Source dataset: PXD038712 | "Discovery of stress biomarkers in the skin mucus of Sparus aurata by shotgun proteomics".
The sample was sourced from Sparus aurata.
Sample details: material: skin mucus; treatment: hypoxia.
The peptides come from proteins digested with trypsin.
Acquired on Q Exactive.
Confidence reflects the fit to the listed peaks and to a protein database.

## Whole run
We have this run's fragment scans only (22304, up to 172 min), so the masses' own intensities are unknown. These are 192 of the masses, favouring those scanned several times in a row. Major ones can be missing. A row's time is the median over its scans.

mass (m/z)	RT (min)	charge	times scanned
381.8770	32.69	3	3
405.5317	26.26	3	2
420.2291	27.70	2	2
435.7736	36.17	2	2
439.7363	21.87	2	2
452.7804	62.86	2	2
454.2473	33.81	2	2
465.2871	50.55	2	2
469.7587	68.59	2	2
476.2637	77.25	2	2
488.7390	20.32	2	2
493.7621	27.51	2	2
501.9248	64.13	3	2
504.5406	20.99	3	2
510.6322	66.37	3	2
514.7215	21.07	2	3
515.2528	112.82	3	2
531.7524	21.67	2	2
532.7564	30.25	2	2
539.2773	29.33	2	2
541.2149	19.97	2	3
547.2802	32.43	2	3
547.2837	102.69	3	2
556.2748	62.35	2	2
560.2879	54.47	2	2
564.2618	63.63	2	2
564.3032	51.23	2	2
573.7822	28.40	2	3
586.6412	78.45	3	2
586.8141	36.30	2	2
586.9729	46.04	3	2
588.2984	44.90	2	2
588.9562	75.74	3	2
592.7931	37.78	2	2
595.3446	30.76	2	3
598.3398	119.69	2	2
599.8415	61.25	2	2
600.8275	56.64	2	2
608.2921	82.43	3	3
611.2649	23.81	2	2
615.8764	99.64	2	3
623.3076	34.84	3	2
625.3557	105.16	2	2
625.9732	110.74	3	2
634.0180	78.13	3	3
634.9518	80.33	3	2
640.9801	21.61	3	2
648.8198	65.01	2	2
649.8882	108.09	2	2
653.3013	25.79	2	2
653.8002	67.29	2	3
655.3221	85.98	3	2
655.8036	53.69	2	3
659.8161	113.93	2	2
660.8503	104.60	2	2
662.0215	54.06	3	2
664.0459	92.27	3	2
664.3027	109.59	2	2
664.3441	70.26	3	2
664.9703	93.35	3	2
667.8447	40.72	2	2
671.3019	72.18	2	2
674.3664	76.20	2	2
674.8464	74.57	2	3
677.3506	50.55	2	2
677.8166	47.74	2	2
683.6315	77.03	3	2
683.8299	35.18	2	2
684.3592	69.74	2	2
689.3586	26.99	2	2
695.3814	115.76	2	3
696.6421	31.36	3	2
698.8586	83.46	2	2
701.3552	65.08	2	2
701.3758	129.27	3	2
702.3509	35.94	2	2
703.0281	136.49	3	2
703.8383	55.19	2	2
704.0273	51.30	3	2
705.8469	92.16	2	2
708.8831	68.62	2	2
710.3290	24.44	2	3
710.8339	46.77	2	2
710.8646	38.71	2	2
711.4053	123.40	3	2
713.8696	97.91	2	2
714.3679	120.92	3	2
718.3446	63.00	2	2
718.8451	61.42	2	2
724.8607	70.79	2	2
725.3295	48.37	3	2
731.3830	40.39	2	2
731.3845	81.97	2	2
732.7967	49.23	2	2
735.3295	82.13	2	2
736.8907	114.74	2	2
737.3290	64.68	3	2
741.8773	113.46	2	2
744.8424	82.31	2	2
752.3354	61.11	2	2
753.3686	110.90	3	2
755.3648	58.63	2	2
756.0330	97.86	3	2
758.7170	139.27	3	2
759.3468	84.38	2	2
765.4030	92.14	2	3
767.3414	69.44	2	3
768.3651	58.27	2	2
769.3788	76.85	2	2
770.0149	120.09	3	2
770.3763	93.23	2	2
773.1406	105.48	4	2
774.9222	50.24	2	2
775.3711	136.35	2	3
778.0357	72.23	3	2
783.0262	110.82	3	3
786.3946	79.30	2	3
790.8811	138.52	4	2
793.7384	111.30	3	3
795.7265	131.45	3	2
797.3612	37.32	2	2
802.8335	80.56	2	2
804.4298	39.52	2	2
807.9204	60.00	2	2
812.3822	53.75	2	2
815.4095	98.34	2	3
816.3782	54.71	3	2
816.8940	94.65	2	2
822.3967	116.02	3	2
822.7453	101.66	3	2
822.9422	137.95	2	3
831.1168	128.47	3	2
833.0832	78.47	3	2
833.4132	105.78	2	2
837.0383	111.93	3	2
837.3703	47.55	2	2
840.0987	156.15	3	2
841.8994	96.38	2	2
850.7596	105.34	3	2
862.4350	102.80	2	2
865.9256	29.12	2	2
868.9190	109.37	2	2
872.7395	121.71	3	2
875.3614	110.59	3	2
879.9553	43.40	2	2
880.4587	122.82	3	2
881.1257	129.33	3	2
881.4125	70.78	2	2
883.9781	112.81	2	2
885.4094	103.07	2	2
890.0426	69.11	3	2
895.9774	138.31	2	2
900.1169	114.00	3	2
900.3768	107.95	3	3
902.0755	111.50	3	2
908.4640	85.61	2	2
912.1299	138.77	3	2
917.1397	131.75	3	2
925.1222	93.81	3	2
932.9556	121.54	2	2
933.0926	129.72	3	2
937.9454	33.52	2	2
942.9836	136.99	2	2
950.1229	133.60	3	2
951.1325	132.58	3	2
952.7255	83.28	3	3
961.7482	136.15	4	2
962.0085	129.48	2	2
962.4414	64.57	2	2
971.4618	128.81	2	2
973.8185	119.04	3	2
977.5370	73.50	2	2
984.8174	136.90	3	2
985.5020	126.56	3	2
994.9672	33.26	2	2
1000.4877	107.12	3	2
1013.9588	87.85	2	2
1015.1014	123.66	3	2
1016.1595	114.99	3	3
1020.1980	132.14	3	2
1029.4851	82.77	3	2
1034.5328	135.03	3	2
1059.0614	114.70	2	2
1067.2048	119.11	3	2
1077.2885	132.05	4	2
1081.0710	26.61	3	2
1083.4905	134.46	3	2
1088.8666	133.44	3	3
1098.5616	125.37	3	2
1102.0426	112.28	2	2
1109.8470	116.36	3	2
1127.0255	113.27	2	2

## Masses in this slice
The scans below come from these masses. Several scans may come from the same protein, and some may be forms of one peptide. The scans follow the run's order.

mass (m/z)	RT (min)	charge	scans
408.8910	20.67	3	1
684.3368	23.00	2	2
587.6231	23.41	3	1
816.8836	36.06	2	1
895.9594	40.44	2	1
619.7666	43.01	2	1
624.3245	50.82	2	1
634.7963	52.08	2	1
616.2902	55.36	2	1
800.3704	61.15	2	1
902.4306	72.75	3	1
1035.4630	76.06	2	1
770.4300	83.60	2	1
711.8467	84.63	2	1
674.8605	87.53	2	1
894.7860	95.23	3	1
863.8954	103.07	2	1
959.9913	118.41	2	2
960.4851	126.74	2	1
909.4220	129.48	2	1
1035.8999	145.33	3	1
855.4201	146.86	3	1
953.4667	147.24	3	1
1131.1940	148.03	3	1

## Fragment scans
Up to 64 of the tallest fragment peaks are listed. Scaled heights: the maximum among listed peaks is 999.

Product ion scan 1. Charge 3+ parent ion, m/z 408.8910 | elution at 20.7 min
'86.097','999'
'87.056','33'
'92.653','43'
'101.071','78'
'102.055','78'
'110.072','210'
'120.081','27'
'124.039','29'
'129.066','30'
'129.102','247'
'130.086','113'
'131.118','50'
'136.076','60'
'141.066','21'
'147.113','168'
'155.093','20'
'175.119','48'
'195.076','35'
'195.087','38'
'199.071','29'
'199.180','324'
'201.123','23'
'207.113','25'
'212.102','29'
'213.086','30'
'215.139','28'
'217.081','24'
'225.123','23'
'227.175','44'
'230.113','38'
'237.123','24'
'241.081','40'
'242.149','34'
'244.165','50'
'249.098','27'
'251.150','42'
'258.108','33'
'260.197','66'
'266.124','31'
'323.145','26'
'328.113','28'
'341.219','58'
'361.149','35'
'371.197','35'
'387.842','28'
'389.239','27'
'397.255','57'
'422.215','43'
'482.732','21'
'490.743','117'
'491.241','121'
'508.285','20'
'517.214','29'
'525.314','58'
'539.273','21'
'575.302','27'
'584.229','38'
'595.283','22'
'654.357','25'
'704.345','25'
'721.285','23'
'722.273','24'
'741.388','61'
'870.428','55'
Assigned peaks: 86.097 [L/I immonium], 101.071 [Q immonium], 102.055 [E immonium], 110.072 [H immonium], 129.102 [y1-H2O], 130.086 [y1-NH3], 147.113 [y1], 199.071 [ES-H2O internal], 199.180 [a2], 217.081 [ES internal], 227.175 [b2], 230.113 [QE-CO internal], 242.149 [IQ internal], 251.150 [HL internal], 258.108 [QE internal], 260.197 [y2], 266.124 [QH internal], 371.197 [y6^2], 397.255 [y3], 490.743 [y8-H2O^2], 491.241 [y8-H2O^2 M+1], 508.285 [y4-NH3], 525.314 [y4], 654.357 [y5], 741.388 [y6], 870.428 [y7]
Possible peptides:
1. LIQESEQHLK (prob. 99%)

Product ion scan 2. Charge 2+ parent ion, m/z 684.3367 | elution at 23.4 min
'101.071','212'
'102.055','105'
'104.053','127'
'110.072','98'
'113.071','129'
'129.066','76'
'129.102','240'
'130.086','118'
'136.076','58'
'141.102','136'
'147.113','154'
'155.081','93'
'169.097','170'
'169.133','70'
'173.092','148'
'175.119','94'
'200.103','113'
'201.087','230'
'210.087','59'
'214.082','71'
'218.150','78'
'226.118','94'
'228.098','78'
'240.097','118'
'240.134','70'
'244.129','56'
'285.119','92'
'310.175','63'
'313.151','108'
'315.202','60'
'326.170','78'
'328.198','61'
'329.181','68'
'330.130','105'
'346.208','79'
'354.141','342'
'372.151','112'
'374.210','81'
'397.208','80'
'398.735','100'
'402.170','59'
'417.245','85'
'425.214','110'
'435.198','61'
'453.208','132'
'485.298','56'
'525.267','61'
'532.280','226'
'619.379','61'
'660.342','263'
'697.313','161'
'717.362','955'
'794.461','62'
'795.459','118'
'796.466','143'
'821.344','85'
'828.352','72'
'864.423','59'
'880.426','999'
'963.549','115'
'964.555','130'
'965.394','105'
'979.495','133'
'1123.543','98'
Assigned peaks: no assignments
Possible peptides: no peptide assigned

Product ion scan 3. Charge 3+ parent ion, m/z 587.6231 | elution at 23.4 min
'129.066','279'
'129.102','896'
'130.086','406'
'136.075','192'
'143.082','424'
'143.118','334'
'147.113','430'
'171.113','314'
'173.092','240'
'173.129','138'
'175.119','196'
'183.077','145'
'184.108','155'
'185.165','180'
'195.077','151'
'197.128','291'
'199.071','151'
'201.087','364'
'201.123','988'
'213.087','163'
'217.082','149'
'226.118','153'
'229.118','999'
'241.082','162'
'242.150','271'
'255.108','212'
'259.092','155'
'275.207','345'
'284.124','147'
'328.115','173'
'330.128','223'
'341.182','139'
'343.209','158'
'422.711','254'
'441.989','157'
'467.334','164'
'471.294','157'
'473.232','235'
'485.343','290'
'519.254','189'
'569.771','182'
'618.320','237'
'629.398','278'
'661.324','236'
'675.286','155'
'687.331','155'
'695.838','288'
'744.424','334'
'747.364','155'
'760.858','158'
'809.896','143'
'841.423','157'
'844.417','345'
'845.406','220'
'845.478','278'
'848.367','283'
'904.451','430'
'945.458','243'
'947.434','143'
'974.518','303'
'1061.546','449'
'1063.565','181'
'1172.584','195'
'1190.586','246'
Assigned peaks: 129.102 [y1-H2O], 130.086 [y1-NH3], 143.082 [b2], 147.113 [y1], 242.150 [b3], 275.207 [y2], 330.128 [EAE internal], 467.334 [y4-H2O], 485.343 [y4], 629.398 [y6], 687.331 [y13-NH3^2], 695.838 [y13^2], 744.424 [y7], 809.896 [y15^2], 845.406 [y16^2], 845.478 [y8], 974.518 [y9], 1061.546 [y10], 1172.584 [y11-H2O], 1190.586 [y11]
Possible peptides:
1. AAVEAEESETDGSPIKK (prob. 99%)

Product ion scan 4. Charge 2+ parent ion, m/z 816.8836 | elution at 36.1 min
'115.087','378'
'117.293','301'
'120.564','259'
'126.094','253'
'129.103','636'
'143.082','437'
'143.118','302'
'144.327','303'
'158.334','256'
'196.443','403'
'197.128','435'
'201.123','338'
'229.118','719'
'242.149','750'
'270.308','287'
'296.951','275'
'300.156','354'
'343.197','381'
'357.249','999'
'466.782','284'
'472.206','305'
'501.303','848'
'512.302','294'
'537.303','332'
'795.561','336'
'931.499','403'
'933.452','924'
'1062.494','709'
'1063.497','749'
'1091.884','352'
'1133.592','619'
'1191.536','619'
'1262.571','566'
Compared with scan 3, this peptide measures about 128.09 Da lighter. Recurring here: that scan's b2 and b3. Shifted by that mass: scan 3's y4 to 357.249 (y3 here), y6 to 501.303 (y5 here), y10 to 933.452 (y9 here), y11 to 1062.494 (y10 here).
Assigned peaks: 115.087 [a2], 129.103 [y1-H2O], 143.082 [b2], 201.123 [VE-CO internal], 229.118 [VE internal], 242.149 [b3], 300.156 [AVE internal], 357.249 [y3], 501.303 [y5], 933.452 [y9], 1062.494 [y10], 1063.497 [y10 M+1], 1191.536 [y11], 1262.571 [y12]
Possible peptides:
1. AAVEAEESETDGSPIK (prob. 99%)

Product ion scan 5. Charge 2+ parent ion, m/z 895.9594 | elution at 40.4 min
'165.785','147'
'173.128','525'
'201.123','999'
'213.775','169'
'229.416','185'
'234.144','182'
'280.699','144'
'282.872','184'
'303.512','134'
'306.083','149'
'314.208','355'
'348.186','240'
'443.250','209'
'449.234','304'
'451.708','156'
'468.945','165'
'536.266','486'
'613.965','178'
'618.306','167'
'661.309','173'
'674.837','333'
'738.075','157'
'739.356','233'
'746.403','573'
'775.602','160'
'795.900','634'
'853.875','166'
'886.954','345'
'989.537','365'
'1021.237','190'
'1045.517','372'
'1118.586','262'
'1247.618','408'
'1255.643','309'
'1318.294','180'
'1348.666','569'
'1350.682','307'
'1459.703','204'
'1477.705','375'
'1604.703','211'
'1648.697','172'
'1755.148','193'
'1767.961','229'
Assigned peaks: 173.128 [a2], 201.123 [b2], 234.144 [y2], 314.208 [b3], 348.186 [y4], 443.250 [b4], 449.234 [y5], 536.266 [y6], 674.837 [y13^2], 739.356 [y14^2], 746.403 [y8], 795.900 [y15^2], 886.954 [parent-H2O^2], 989.537 [y10], 1045.517 [b9], 1118.586 [y11], 1247.618 [y12], 1255.643 [b11], 1348.666 [y13], 1459.703 [y14-H2O], 1477.705 [y14]
Possible peptides:
1. SLLETEESRPISTGGSK (prob. 99%)

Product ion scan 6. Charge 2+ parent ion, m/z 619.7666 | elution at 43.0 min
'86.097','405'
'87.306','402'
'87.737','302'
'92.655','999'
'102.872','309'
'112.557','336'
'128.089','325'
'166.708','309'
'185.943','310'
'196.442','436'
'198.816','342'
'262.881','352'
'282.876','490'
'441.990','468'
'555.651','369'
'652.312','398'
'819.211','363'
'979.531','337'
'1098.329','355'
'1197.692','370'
Assigned peaks: 652.312 [y5]
Possible peptides:
1. GMPWDEAYNR (prob. 60%)
2. something else (prob. 40%)

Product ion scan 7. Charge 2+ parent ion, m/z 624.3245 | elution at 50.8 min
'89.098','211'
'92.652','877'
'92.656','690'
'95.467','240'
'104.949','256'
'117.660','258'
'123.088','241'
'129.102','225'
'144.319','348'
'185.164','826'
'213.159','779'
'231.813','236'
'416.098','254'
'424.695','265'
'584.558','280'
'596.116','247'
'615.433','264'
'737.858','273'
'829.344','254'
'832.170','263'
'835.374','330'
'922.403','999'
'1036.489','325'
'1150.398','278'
Assigned peaks: 185.164 [a2], 213.159 [b2], 835.374 [y7], 922.403 [y8]
Possible peptides:
1. VLLSGC[Carbamidomethyl]NLSER (prob. 90%)

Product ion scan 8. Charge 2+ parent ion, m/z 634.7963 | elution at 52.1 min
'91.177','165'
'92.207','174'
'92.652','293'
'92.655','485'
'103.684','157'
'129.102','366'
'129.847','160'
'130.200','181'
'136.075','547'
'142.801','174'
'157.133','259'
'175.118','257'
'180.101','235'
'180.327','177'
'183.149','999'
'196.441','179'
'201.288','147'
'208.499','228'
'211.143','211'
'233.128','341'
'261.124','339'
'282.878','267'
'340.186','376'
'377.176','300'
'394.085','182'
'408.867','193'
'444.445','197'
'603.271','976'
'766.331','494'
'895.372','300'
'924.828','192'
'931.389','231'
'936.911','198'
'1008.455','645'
Assigned peaks: 136.075 [Y immonium], 175.118 [y1], 233.128 [a2], 261.124 [b2], 340.186 [PIE internal], 377.176 [y3], 603.271 [y5], 766.331 [y6], 895.372 [y7], 1008.455 [y8]
Possible peptides:
1. YPIEYPESDR (prob. 99%)

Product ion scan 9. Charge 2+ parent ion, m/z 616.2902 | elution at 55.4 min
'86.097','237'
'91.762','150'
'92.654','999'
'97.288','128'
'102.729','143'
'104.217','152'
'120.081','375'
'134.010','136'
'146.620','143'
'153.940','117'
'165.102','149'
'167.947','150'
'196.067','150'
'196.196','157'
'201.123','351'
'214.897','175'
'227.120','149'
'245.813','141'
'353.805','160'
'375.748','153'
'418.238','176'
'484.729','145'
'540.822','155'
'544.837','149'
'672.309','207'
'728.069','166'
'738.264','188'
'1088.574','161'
Assigned peaks: no assignments
Possible peptides: no reliable match

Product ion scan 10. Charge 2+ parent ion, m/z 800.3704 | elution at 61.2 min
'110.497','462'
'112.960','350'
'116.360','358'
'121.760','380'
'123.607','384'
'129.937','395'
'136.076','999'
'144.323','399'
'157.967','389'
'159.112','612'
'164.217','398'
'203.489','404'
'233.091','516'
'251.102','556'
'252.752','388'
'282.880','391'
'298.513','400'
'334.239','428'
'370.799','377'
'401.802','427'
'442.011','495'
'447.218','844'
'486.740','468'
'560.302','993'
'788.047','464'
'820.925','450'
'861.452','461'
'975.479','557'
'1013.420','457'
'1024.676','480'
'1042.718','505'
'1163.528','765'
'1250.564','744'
Assigned peaks: 136.076 [Y immonium], 233.091 [b2-H2O], 251.102 [b2], 447.218 [y4], 560.302 [y5], 975.479 [y9], 1163.528 [y11], 1250.564 [y12]
Possible peptides:
1. YSVSGMDNSVIGNEK (prob. 90%)

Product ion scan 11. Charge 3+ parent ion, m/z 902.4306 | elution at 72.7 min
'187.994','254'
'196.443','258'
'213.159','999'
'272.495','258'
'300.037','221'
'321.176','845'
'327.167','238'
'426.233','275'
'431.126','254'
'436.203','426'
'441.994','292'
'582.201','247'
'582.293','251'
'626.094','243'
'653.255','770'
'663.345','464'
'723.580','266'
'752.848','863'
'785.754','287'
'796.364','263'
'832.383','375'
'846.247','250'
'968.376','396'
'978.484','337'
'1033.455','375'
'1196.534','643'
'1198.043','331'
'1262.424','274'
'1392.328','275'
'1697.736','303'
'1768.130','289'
Assigned peaks: 213.159 [b2], 321.176 [y3], 327.167 [PTQ internal], 426.233 [PTQV internal], 436.203 [y4], 653.255 [y6], 968.376 [y8], 1033.455 [y17^2], 1196.534 [y20^2]
Possible peptides:
1. VLTPTQVQNRPTC[Carbamidomethyl]IEWEGC[Carbamidomethyl]DSSK (prob. 90%)

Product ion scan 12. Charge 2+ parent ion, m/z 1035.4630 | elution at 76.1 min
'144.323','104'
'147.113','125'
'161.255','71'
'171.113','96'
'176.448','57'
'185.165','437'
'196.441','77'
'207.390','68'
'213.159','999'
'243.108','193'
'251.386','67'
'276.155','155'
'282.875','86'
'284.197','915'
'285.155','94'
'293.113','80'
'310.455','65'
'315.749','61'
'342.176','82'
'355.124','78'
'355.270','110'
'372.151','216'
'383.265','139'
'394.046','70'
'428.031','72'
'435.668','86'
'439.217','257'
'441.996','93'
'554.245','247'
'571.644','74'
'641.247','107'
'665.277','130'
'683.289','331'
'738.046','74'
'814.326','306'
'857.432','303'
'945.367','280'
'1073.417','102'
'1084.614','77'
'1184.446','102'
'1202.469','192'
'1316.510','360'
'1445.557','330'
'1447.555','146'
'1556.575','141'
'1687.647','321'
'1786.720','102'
Assigned peaks: 147.113 [y1], 171.113 [AV internal], 185.165 [a2], 213.159 [b2], 243.108 [NQ internal], 276.155 [y2], 284.197 [b3], 285.155 [AVN internal], 293.113 [YE internal], 342.176 [VNQ internal], 355.270 [a4], 372.151 [NQE internal], 383.265 [b4], 439.217 [y3], 554.245 [y4], 665.277 [y5-H2O], 683.289 [y5], 814.326 [y6], 945.367 [y7], 1073.417 [y8], 1202.469 [y9], 1316.510 [y10], 1445.557 [y11], 1556.575 [y12-NH3], 1687.647 [y13], 1786.720 [y14]
Possible peptides:
1. VLAVNQENEQMMEDYEK (prob. 99%)

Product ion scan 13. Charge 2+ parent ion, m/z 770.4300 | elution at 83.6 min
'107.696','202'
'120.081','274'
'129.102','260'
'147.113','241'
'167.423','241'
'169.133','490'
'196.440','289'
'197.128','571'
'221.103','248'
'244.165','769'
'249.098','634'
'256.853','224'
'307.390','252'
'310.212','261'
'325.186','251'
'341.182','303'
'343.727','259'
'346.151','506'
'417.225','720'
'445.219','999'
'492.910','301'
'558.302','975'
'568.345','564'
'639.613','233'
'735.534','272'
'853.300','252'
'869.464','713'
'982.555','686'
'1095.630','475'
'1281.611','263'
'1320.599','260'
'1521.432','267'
Assigned peaks: no assignments
Possible peptides: no peptide assigned

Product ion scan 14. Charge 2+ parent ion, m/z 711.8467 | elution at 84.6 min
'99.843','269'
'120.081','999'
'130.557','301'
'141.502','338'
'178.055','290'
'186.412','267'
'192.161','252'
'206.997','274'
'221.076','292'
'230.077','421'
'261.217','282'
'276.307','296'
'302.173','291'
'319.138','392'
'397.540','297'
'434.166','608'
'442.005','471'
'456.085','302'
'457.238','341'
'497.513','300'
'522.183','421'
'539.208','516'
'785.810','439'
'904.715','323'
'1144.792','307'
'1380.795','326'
Assigned peaks: 120.081 [F immonium], 221.076 [y2], 319.138 [FGN internal], 434.166 [FGND internal], 457.238 [b4], 522.183 [y5-NH3], 539.208 [y5]
Possible peptides:
1. VTQQLNTVFGNDS (prob. 90%)

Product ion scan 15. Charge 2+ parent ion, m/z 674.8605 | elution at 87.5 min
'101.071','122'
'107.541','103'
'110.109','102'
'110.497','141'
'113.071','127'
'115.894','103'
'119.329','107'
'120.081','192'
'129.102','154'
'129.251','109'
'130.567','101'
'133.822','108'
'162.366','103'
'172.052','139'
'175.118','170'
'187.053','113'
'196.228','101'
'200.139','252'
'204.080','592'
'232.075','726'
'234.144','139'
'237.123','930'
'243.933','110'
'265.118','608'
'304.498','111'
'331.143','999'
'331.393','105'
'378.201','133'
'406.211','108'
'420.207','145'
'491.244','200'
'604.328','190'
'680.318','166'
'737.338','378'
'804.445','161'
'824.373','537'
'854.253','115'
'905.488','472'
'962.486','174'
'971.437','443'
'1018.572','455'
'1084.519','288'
Assigned peaks: 129.102 [y1-H2O], 204.080 [a2], 232.075 [b2], 234.144 [y2], 331.143 [b3], 420.207 [y4], 491.244 [y5], 604.328 [y6], 804.445 [y8], 905.488 [y9], 1018.572 [y10]
Possible peptides:
1. C[Carbamidomethyl]AVITSILAGESK (prob. 99%)
Looks chimeric with: TYLFSGPNYMR/2 at m/z 674.82, with 175.118 [y1], 265.118 [b2], 378.201 [b3], 680.318 [y5], 737.338 [y6], 824.373 [y7], 971.437 [y8], 1084.519 [y9]

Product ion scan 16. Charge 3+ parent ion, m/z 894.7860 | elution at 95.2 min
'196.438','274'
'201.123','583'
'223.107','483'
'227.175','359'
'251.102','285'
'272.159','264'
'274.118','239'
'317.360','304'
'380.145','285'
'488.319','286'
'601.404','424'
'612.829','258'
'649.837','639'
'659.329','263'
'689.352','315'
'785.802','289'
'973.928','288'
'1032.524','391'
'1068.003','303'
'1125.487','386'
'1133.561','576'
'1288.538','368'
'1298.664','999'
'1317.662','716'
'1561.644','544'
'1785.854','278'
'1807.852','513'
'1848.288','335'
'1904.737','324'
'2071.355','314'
Assigned peaks: 201.123 [b2], 272.159 [b3], 488.319 [y4], 601.404 [y5], 659.329 [y12^2], 1032.524 [y9], 1133.561 [y10], 1317.662 [y12]
Possible peptides:
1. TVAQIINHPNYNPSTSDNDISLLR (prob. 90%)

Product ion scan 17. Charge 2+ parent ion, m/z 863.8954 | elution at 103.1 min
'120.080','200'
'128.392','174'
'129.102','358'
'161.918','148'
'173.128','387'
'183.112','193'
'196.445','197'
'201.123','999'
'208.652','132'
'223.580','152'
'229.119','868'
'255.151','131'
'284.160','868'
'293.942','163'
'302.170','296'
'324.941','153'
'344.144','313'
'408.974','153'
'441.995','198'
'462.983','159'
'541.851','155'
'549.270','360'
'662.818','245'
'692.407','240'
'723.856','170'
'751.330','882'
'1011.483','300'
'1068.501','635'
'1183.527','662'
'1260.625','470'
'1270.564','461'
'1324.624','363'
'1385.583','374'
Assigned peaks: 120.080 [F immonium], 129.102 [y1-H2O], 201.123 [a2], 229.119 [b2], 344.144 [DID internal], 549.270 [y4], 751.330 [y6], 1011.483 [y8], 1068.501 [y9], 1183.527 [y10], 1270.564 [y11], 1385.583 [y12]
Possible peptides:
1. IDIDSN[Deamidated]GFISDC[Carbamidomethyl]ELK (prob. 99%)

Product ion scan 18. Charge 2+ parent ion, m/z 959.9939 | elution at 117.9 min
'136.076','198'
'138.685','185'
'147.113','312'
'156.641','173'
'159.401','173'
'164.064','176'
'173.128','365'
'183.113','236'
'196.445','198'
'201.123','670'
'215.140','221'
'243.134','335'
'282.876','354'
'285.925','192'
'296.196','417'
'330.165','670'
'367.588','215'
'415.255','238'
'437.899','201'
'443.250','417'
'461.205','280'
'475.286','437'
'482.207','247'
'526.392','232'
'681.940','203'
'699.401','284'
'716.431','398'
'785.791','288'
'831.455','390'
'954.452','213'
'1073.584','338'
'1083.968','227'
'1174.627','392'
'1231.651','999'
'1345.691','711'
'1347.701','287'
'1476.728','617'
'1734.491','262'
Assigned peaks: 147.113 [y1], 173.128 [a2], 183.113 [b2-H2O], 201.123 [b2], 215.140 [TL internal], 243.134 [IE internal], 296.196 [b3-H2O], 330.165 [SIE internal], 415.255 [a4], 443.250 [b4], 461.205 [SIEM internal], 475.286 [y4], 699.401 [y6-NH3], 716.431 [y6], 831.455 [y7], 1073.584 [y9], 1174.627 [y10], 1231.651 [y11], 1345.691 [y12], 1476.728 [y13]
Possible peptides:
1. ISIEMNGTLEDQLTNLK (prob. 99%)

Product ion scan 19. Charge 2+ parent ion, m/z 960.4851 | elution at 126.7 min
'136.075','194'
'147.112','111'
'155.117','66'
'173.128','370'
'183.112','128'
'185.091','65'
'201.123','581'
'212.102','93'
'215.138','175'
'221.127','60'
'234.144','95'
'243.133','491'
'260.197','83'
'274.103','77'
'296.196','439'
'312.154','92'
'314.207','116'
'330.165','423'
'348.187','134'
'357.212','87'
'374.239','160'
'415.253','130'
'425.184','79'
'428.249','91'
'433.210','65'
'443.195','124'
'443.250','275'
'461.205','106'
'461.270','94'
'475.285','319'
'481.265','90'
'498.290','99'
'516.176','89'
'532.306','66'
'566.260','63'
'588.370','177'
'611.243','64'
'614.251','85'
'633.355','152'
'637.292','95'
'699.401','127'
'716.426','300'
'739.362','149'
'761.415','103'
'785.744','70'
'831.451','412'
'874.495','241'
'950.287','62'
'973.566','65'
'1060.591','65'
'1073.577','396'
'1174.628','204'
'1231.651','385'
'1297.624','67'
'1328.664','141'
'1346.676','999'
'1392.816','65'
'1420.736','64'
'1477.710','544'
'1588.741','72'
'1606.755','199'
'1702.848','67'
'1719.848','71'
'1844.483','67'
Against scan 18, the neutral mass is about 0.98 Da heavier. Recurring here: scan 18's b4, y1, y4, y6, y7, y9, y10 and y11. Shifted by that mass: that scan's y12 to 1346.676, y13 to 1477.710.
Assigned peaks: 147.112 [y1], 173.128 [a2], 183.112 [b2-H2O], 201.123 [b2], 215.138 [TL internal], 243.133 [IE internal], 260.197 [y2], 274.103 [N[Deamidated]GT internal], 296.196 [b3-H2O], 312.154 [SIE-H2O internal], 314.207 [b3], 330.165 [SIE internal], 357.212 [y3-NH3], 374.239 [y3], 415.253 [a4], 443.250 [b4], 461.205 [SIEM internal], 475.285 [y4], 588.370 [y5], 699.401 [y6-NH3], 716.426 [y6], 739.362 [y13^2], 831.451 [y7], 1073.577 [y9], 1174.628 [y10], 1231.651 [y11], 1328.664 [y12-H2O], 1346.676 [y12], 1477.710 [y13], 1588.741 [y14-H2O], 1606.755 [y14], 1719.848 [y15]
Possible peptides:
1. ISIEMN[Deamidated]GTLEDQLTNLK (prob. 99%)

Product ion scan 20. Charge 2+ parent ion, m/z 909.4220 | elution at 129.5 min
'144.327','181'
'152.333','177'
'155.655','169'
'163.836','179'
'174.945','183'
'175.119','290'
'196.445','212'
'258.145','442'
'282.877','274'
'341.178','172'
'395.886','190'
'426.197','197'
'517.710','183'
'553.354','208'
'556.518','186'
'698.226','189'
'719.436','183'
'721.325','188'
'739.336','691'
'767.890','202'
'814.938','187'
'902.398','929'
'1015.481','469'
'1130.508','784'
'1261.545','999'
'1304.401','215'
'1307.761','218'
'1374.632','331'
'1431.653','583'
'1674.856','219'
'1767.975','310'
Assigned peaks: 175.119 [y1], 258.145 [b3], 426.197 [b5-H2O], 721.325 [y6-H2O], 739.336 [y6], 902.398 [y7], 1015.481 [y8], 1130.508 [y9], 1261.545 [y10], 1374.632 [y11], 1431.653 [y12]
Possible peptides:
1. SGLEGLMDLYSQGYER (prob. 99%)

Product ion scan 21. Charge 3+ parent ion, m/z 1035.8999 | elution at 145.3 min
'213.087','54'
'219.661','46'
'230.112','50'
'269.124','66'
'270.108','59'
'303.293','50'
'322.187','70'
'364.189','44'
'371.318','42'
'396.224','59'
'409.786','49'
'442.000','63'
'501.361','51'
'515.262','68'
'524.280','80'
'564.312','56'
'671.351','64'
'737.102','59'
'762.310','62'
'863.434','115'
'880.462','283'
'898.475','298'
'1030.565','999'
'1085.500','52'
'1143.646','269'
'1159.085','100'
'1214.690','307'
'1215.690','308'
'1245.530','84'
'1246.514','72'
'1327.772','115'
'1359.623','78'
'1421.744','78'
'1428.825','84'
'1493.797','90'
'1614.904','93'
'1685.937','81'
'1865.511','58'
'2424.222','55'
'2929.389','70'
Assigned peaks: 230.112 [QT internal], 322.187 [y2], 396.224 [PGAGL internal], 515.262 [b6], 524.280 [PGAGLQ internal], 564.312 [y4], 671.351 [b8], 880.462 [b11-H2O], 898.475 [b11], 1030.565 [y9], 1143.646 [y10], 1214.690 [y11], 1215.690 [y11 M+1], 1327.772 [y12], 1421.744 [b17], 1428.825 [y13]
Possible peptides:
1. GPGFGVGVGGIPGAGLQAGQTIALPAQGLIEFR (prob. 90%)

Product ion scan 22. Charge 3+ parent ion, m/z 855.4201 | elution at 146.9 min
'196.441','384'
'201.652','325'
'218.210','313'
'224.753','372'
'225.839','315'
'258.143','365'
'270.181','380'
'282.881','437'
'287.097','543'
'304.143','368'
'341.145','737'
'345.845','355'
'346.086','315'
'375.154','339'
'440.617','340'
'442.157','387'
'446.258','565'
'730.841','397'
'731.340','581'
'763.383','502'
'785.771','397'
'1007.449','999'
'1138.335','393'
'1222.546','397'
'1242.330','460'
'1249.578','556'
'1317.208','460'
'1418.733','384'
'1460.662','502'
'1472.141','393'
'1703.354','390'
Assigned peaks: 258.143 [y2-H2O], 287.097 [b3], 341.145 [PNE internal], 446.258 [y4], 730.841 [y13^2], 731.340 [b7], 763.383 [y7], 1007.449 [y9], 1249.578 [y11], 1460.662 [y13]
Possible peptides:
1. GNDLSMLIFLPNEIEDDTTGLEK (prob. 90%)

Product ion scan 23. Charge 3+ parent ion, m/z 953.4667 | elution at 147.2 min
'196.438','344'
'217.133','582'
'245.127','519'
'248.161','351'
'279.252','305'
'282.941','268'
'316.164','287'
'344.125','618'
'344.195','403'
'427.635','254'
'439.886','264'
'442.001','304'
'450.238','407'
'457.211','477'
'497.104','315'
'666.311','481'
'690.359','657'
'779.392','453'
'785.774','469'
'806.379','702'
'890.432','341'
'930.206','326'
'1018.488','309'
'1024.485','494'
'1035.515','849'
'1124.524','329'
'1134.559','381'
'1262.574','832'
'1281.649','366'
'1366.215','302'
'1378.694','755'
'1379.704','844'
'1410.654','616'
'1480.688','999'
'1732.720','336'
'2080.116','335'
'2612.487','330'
Assigned peaks: 217.133 [PF-CO internal], 245.127 [PF internal], 248.161 [y2], 316.164 [FAP internal], 344.125 [b3], 344.195 [PFV internal], 450.238 [y4], 457.211 [b4], 666.311 [y6], 779.392 [y7], 890.432 [y8-NH3], 1018.488 [y9-NH3], 1035.515 [y9], 1262.574 [b11], 1281.649 [y11], 1378.694 [y12], 1379.704 [y12 M+1], 1480.688 [b13]
Possible peptides:
1. C[Pyro-carbamidomethyl]SILPLSHNQEFAPFVQQLSEAMTK (prob. 40%)
2. something else (prob. 60%)

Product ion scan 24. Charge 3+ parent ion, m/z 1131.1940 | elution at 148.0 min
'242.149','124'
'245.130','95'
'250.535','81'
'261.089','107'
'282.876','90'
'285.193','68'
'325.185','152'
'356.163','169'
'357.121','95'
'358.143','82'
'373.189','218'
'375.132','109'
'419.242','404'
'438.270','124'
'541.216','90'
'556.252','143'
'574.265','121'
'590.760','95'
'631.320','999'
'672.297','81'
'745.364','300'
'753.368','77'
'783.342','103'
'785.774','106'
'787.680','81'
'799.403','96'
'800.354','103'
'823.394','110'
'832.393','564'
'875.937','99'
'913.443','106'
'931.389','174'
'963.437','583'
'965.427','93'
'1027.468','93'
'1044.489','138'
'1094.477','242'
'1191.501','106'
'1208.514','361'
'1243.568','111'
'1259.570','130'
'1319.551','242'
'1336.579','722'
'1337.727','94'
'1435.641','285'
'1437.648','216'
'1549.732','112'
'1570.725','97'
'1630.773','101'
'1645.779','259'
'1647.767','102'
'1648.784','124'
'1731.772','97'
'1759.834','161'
Assigned peaks: 242.149 [b2], 245.130 [LM internal], 261.089 [EM internal], 325.185 [NPL internal], 356.163 [b3-NH3], 357.121 [MEN-H2O internal], 358.143 [PEM internal], 373.189 [b3], 375.132 [MEN internal], 419.242 [y3], 438.270 [PLVQ internal], 556.252 [b5-H2O], 574.265 [b5], 631.320 [y5], 745.364 [y6], 783.342 [b7-NH3], 800.354 [b7], 823.394 [y14^2], 832.393 [y7], 931.389 [b8], 963.437 [y8], 1027.468 [b9-NH3], 1044.489 [b9], 1094.477 [y9], 1191.501 [y10-NH3], 1208.514 [y10], 1259.570 [b11], 1319.551 [y11-NH3], 1336.579 [y11], 1435.641 [y12], 1645.779 [y14], 1759.834 [y15]
Possible peptides:
1. QLMSNPEMLSQIMENPLVQNMMSNPDLMR (prob. 99%)

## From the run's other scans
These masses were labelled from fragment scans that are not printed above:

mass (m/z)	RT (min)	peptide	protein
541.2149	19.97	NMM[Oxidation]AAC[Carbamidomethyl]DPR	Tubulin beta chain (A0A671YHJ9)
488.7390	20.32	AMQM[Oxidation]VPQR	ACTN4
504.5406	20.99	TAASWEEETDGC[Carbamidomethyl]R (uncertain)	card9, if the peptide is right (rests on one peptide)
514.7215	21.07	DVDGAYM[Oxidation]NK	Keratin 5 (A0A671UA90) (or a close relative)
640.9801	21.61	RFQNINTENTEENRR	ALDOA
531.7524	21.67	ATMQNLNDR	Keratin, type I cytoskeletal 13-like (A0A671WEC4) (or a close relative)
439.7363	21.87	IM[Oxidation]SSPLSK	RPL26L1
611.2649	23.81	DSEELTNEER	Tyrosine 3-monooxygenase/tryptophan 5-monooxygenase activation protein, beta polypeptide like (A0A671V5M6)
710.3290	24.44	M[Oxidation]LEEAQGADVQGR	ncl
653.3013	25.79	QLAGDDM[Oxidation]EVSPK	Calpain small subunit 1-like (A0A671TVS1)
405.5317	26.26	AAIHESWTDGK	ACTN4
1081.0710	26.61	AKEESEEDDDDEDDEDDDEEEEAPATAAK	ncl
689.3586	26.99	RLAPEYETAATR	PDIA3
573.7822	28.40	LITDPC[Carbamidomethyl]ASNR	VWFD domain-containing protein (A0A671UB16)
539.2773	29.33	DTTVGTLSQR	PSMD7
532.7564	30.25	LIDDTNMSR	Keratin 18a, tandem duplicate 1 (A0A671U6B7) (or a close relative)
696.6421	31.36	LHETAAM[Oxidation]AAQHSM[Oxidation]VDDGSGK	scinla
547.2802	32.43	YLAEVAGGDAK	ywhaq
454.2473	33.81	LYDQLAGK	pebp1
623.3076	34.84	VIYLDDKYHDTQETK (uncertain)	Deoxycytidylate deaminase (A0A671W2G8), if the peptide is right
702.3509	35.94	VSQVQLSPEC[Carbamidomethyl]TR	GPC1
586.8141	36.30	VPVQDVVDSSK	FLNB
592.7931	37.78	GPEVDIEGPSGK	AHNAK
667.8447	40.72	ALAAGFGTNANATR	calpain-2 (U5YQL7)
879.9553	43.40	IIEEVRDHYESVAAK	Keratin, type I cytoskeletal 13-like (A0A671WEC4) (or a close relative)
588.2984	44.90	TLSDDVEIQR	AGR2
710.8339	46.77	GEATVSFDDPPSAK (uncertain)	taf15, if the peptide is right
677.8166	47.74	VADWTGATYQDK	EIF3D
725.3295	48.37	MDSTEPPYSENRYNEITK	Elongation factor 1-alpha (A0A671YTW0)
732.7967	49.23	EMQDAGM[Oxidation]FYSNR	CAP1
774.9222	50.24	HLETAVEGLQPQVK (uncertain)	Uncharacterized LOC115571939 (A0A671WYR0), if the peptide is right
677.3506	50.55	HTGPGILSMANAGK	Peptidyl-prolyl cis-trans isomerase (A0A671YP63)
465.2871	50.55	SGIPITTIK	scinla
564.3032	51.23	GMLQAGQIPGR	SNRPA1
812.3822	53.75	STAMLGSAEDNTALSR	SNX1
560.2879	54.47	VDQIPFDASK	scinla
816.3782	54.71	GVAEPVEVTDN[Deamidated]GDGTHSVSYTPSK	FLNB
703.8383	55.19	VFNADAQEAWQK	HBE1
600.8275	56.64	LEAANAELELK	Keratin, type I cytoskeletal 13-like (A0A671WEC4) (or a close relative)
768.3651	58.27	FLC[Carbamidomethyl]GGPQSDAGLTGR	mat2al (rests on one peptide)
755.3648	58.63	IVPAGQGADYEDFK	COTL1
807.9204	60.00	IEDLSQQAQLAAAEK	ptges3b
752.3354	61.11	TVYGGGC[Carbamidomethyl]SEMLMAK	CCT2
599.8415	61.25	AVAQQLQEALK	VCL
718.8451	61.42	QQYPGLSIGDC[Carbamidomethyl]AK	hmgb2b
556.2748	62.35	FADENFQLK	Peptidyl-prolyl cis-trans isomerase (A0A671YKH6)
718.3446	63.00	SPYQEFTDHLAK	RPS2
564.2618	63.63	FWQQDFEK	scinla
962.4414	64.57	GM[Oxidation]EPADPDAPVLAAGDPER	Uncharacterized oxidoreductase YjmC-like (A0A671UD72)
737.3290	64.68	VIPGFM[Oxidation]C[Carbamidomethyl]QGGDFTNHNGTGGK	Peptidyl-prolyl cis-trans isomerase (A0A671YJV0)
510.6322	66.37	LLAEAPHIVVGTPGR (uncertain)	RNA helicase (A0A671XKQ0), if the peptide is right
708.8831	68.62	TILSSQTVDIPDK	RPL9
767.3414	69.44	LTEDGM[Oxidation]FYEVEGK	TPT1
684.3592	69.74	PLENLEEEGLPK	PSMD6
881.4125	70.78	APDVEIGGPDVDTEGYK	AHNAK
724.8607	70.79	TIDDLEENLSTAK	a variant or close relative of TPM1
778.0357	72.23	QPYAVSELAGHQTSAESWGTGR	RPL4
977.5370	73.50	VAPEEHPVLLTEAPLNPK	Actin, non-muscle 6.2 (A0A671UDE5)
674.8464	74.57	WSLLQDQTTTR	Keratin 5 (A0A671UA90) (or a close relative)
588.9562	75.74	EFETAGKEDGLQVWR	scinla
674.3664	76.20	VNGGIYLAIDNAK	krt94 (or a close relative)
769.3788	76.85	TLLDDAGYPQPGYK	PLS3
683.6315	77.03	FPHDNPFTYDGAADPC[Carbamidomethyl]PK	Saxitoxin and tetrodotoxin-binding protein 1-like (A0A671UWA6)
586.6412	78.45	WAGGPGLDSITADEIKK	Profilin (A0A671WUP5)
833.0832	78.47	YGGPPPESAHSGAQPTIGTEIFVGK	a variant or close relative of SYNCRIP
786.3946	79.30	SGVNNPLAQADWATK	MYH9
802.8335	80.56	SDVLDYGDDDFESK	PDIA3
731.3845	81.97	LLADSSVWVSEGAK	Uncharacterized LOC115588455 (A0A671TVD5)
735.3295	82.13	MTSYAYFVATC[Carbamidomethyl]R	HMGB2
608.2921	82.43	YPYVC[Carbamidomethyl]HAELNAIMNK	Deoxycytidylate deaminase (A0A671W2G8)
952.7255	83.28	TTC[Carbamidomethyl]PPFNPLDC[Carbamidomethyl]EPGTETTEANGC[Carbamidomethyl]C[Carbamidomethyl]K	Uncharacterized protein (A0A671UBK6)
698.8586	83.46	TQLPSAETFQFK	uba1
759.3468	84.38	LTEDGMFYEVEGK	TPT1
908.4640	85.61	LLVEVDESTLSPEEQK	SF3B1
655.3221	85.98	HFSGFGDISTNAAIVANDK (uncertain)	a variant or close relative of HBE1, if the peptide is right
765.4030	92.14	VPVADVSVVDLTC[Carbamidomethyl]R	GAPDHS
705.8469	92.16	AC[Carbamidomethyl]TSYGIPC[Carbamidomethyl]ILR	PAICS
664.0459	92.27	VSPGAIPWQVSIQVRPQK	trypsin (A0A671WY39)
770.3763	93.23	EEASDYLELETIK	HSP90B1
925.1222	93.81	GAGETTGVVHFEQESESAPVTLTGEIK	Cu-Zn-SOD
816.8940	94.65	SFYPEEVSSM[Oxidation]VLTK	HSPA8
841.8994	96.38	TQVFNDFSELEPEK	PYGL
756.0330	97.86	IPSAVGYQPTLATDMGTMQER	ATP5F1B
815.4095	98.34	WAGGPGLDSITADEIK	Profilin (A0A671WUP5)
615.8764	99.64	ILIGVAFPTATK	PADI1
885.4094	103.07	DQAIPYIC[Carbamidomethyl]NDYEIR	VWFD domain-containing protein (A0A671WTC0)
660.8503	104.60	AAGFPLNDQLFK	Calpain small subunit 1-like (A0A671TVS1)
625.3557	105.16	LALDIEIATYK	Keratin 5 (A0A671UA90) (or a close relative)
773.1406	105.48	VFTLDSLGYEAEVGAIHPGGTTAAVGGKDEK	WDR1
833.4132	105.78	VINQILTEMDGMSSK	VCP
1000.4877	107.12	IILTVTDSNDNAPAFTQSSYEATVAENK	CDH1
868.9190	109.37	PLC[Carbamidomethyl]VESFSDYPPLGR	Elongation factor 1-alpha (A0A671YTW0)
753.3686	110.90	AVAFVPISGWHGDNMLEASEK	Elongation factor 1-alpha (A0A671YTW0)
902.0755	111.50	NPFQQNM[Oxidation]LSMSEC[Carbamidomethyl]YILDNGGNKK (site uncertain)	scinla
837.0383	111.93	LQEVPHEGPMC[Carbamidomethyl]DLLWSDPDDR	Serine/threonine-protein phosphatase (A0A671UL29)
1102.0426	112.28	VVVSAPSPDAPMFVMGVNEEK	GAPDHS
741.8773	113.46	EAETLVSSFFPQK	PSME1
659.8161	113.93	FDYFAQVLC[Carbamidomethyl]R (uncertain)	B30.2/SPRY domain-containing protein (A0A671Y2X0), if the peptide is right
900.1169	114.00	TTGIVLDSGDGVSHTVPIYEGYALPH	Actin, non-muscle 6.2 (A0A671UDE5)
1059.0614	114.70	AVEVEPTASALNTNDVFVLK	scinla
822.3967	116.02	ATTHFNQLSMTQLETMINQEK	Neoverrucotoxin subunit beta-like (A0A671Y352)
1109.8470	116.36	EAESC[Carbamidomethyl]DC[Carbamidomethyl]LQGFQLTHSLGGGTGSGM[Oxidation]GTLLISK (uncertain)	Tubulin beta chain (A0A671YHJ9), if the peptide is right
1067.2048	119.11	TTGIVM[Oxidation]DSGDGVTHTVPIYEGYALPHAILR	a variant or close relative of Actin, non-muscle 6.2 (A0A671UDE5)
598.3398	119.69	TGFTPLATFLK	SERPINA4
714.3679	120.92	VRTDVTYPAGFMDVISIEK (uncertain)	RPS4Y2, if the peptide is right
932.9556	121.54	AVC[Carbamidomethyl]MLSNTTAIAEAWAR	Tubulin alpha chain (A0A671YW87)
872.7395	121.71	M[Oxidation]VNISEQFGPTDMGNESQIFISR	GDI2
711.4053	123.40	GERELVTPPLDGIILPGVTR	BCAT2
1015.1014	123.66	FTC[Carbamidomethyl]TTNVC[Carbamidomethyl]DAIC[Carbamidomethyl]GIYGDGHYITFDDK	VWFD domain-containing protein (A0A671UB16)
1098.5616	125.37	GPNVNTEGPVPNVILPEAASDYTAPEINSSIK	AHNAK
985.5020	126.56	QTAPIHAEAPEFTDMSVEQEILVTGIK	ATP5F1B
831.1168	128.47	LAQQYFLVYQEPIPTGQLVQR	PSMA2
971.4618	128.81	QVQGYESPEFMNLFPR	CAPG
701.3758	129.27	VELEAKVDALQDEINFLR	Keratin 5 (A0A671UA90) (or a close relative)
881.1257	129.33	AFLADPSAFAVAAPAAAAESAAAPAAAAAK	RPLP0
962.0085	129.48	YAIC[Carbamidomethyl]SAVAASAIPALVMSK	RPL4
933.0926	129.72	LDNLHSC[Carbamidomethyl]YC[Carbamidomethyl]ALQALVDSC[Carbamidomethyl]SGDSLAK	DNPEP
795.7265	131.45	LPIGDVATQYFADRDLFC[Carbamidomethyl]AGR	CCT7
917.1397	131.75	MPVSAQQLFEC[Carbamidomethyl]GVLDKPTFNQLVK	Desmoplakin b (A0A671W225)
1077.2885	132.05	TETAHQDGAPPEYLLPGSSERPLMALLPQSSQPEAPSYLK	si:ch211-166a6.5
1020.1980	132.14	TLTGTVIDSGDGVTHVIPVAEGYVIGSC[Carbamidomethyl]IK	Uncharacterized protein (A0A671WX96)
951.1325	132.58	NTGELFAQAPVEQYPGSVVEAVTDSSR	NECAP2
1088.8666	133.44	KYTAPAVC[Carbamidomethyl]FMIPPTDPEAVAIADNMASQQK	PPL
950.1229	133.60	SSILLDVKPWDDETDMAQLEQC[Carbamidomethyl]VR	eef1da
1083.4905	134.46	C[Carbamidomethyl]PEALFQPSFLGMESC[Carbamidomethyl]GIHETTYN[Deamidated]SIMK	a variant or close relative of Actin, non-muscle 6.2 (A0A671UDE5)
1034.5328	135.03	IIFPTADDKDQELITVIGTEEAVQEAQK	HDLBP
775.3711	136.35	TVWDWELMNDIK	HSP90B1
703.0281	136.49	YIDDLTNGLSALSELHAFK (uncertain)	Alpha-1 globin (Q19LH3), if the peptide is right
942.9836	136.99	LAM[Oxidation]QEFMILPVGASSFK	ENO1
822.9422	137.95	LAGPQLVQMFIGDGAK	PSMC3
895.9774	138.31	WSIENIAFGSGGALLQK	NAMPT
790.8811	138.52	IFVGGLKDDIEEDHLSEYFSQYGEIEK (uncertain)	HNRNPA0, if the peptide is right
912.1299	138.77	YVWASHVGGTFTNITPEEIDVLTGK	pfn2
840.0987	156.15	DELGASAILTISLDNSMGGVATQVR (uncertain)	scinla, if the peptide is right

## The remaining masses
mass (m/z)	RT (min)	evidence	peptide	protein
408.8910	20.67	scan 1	LIQESEQHLK	TCERG1
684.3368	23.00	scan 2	unknown	-
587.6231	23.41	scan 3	AAVEAEESETDGSPIKK	VRK1
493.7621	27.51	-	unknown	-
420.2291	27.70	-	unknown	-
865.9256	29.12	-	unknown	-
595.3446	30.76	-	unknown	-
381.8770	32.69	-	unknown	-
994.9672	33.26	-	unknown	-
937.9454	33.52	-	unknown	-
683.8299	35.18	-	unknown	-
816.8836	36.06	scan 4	AAVEAEESETDGSPIK	VRK1
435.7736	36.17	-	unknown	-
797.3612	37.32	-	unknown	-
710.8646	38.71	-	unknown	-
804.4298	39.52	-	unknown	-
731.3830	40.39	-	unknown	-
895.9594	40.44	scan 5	SLLETEESRPISTGGSK	krt94 (or a close relative)
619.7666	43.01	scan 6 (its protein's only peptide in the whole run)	GMPWDEAYNR (uncertain)	SBNO2, if the peptide is right (rests on one peptide)
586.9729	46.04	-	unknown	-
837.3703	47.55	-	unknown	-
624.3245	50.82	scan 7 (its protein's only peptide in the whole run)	VLLSGC[Carbamidomethyl]NLSER	B30.2/SPRY domain-containing protein (A0A671YWH1) (rests on one peptide)
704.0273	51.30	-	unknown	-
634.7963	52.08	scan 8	YPIEYPESDR	PARP catalytic domain-containing protein (A0A671XHZ7)
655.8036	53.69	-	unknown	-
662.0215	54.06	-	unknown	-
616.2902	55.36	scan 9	unknown	-
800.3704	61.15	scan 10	YSVSGMDNSVIGNEK	Keratin, type I cytoskeletal 13-like (A0A671WD09) (or a close relative)
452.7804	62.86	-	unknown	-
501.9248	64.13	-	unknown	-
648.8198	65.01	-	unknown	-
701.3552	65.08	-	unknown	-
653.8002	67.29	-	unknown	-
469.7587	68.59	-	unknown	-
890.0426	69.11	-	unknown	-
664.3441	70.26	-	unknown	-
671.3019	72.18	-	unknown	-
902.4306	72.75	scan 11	VLTPTQVQNRPTC[Carbamidomethyl]IEWEGC[Carbamidomethyl]DSSK	pebp1
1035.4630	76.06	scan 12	VLAVNQENEQMMEDYEK	ACTN4
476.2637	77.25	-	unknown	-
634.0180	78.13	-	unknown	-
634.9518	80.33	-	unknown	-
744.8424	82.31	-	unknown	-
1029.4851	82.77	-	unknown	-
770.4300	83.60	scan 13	unknown	-
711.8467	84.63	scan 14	VTQQLNTVFGNDS	GMPR2
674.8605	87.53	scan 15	C[Carbamidomethyl]AVITSILAGESK	F5/8 type C domain-containing protein (A0A671TNG7)
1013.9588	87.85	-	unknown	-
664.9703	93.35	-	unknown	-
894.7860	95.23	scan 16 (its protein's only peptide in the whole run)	TVAQIINHPNYNPSTSDNDISLLR	Zgc:100868 (A0A671XR18) (rests on one peptide)
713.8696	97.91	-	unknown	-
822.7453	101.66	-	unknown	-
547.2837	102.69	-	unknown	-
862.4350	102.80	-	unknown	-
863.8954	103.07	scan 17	IDIDSN[Deamidated]GFISDC[Carbamidomethyl]ELK	PLS3
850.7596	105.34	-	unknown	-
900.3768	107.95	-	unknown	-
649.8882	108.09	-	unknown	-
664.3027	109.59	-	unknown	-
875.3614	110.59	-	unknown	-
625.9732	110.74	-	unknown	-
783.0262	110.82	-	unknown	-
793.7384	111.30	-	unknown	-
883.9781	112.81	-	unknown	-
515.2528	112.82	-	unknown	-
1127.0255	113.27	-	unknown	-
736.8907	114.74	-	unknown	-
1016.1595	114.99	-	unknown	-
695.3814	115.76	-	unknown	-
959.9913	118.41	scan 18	ISIEMNGTLEDQLTNLK	ACTN4
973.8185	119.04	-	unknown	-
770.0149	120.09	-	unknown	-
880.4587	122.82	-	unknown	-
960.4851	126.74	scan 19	ISIEMN[Deamidated]GTLEDQLTNLK	ACTN4
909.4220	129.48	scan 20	SGLEGLMDLYSQGYER	PPP6R2
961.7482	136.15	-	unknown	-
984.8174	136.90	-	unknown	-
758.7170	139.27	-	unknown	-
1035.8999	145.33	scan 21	GPGFGVGVGGIPGAGLQAGQTIALPAQGLIEFR	PURB
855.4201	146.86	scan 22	GNDLSMLIFLPNEIEDDTTGLEK	Serpin B6 (A0A671Z2S3)
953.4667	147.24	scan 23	C[Pyro-carbamidomethyl]SILPLSHNQEFAPFVQQLSEAMTK (only a guess)	GARS1, if the peptide is right
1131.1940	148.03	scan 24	QLMSNPEMLSQIMENPLVQNMMSNPDLMR	UBQLN4

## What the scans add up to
- Scans 3 and 4: 2 peptides of non-specific serine/threonine protein kinase (VRK1, A0A671XG79). These scans cover residues 360-376 of its 438 residues.
- Scans 12, 18 and 19: 2 peptides of Actinin alpha 4 (ACTN4, A0A671WKF9). These scans cover residues 252-268 and 643-659 of its 814 residues.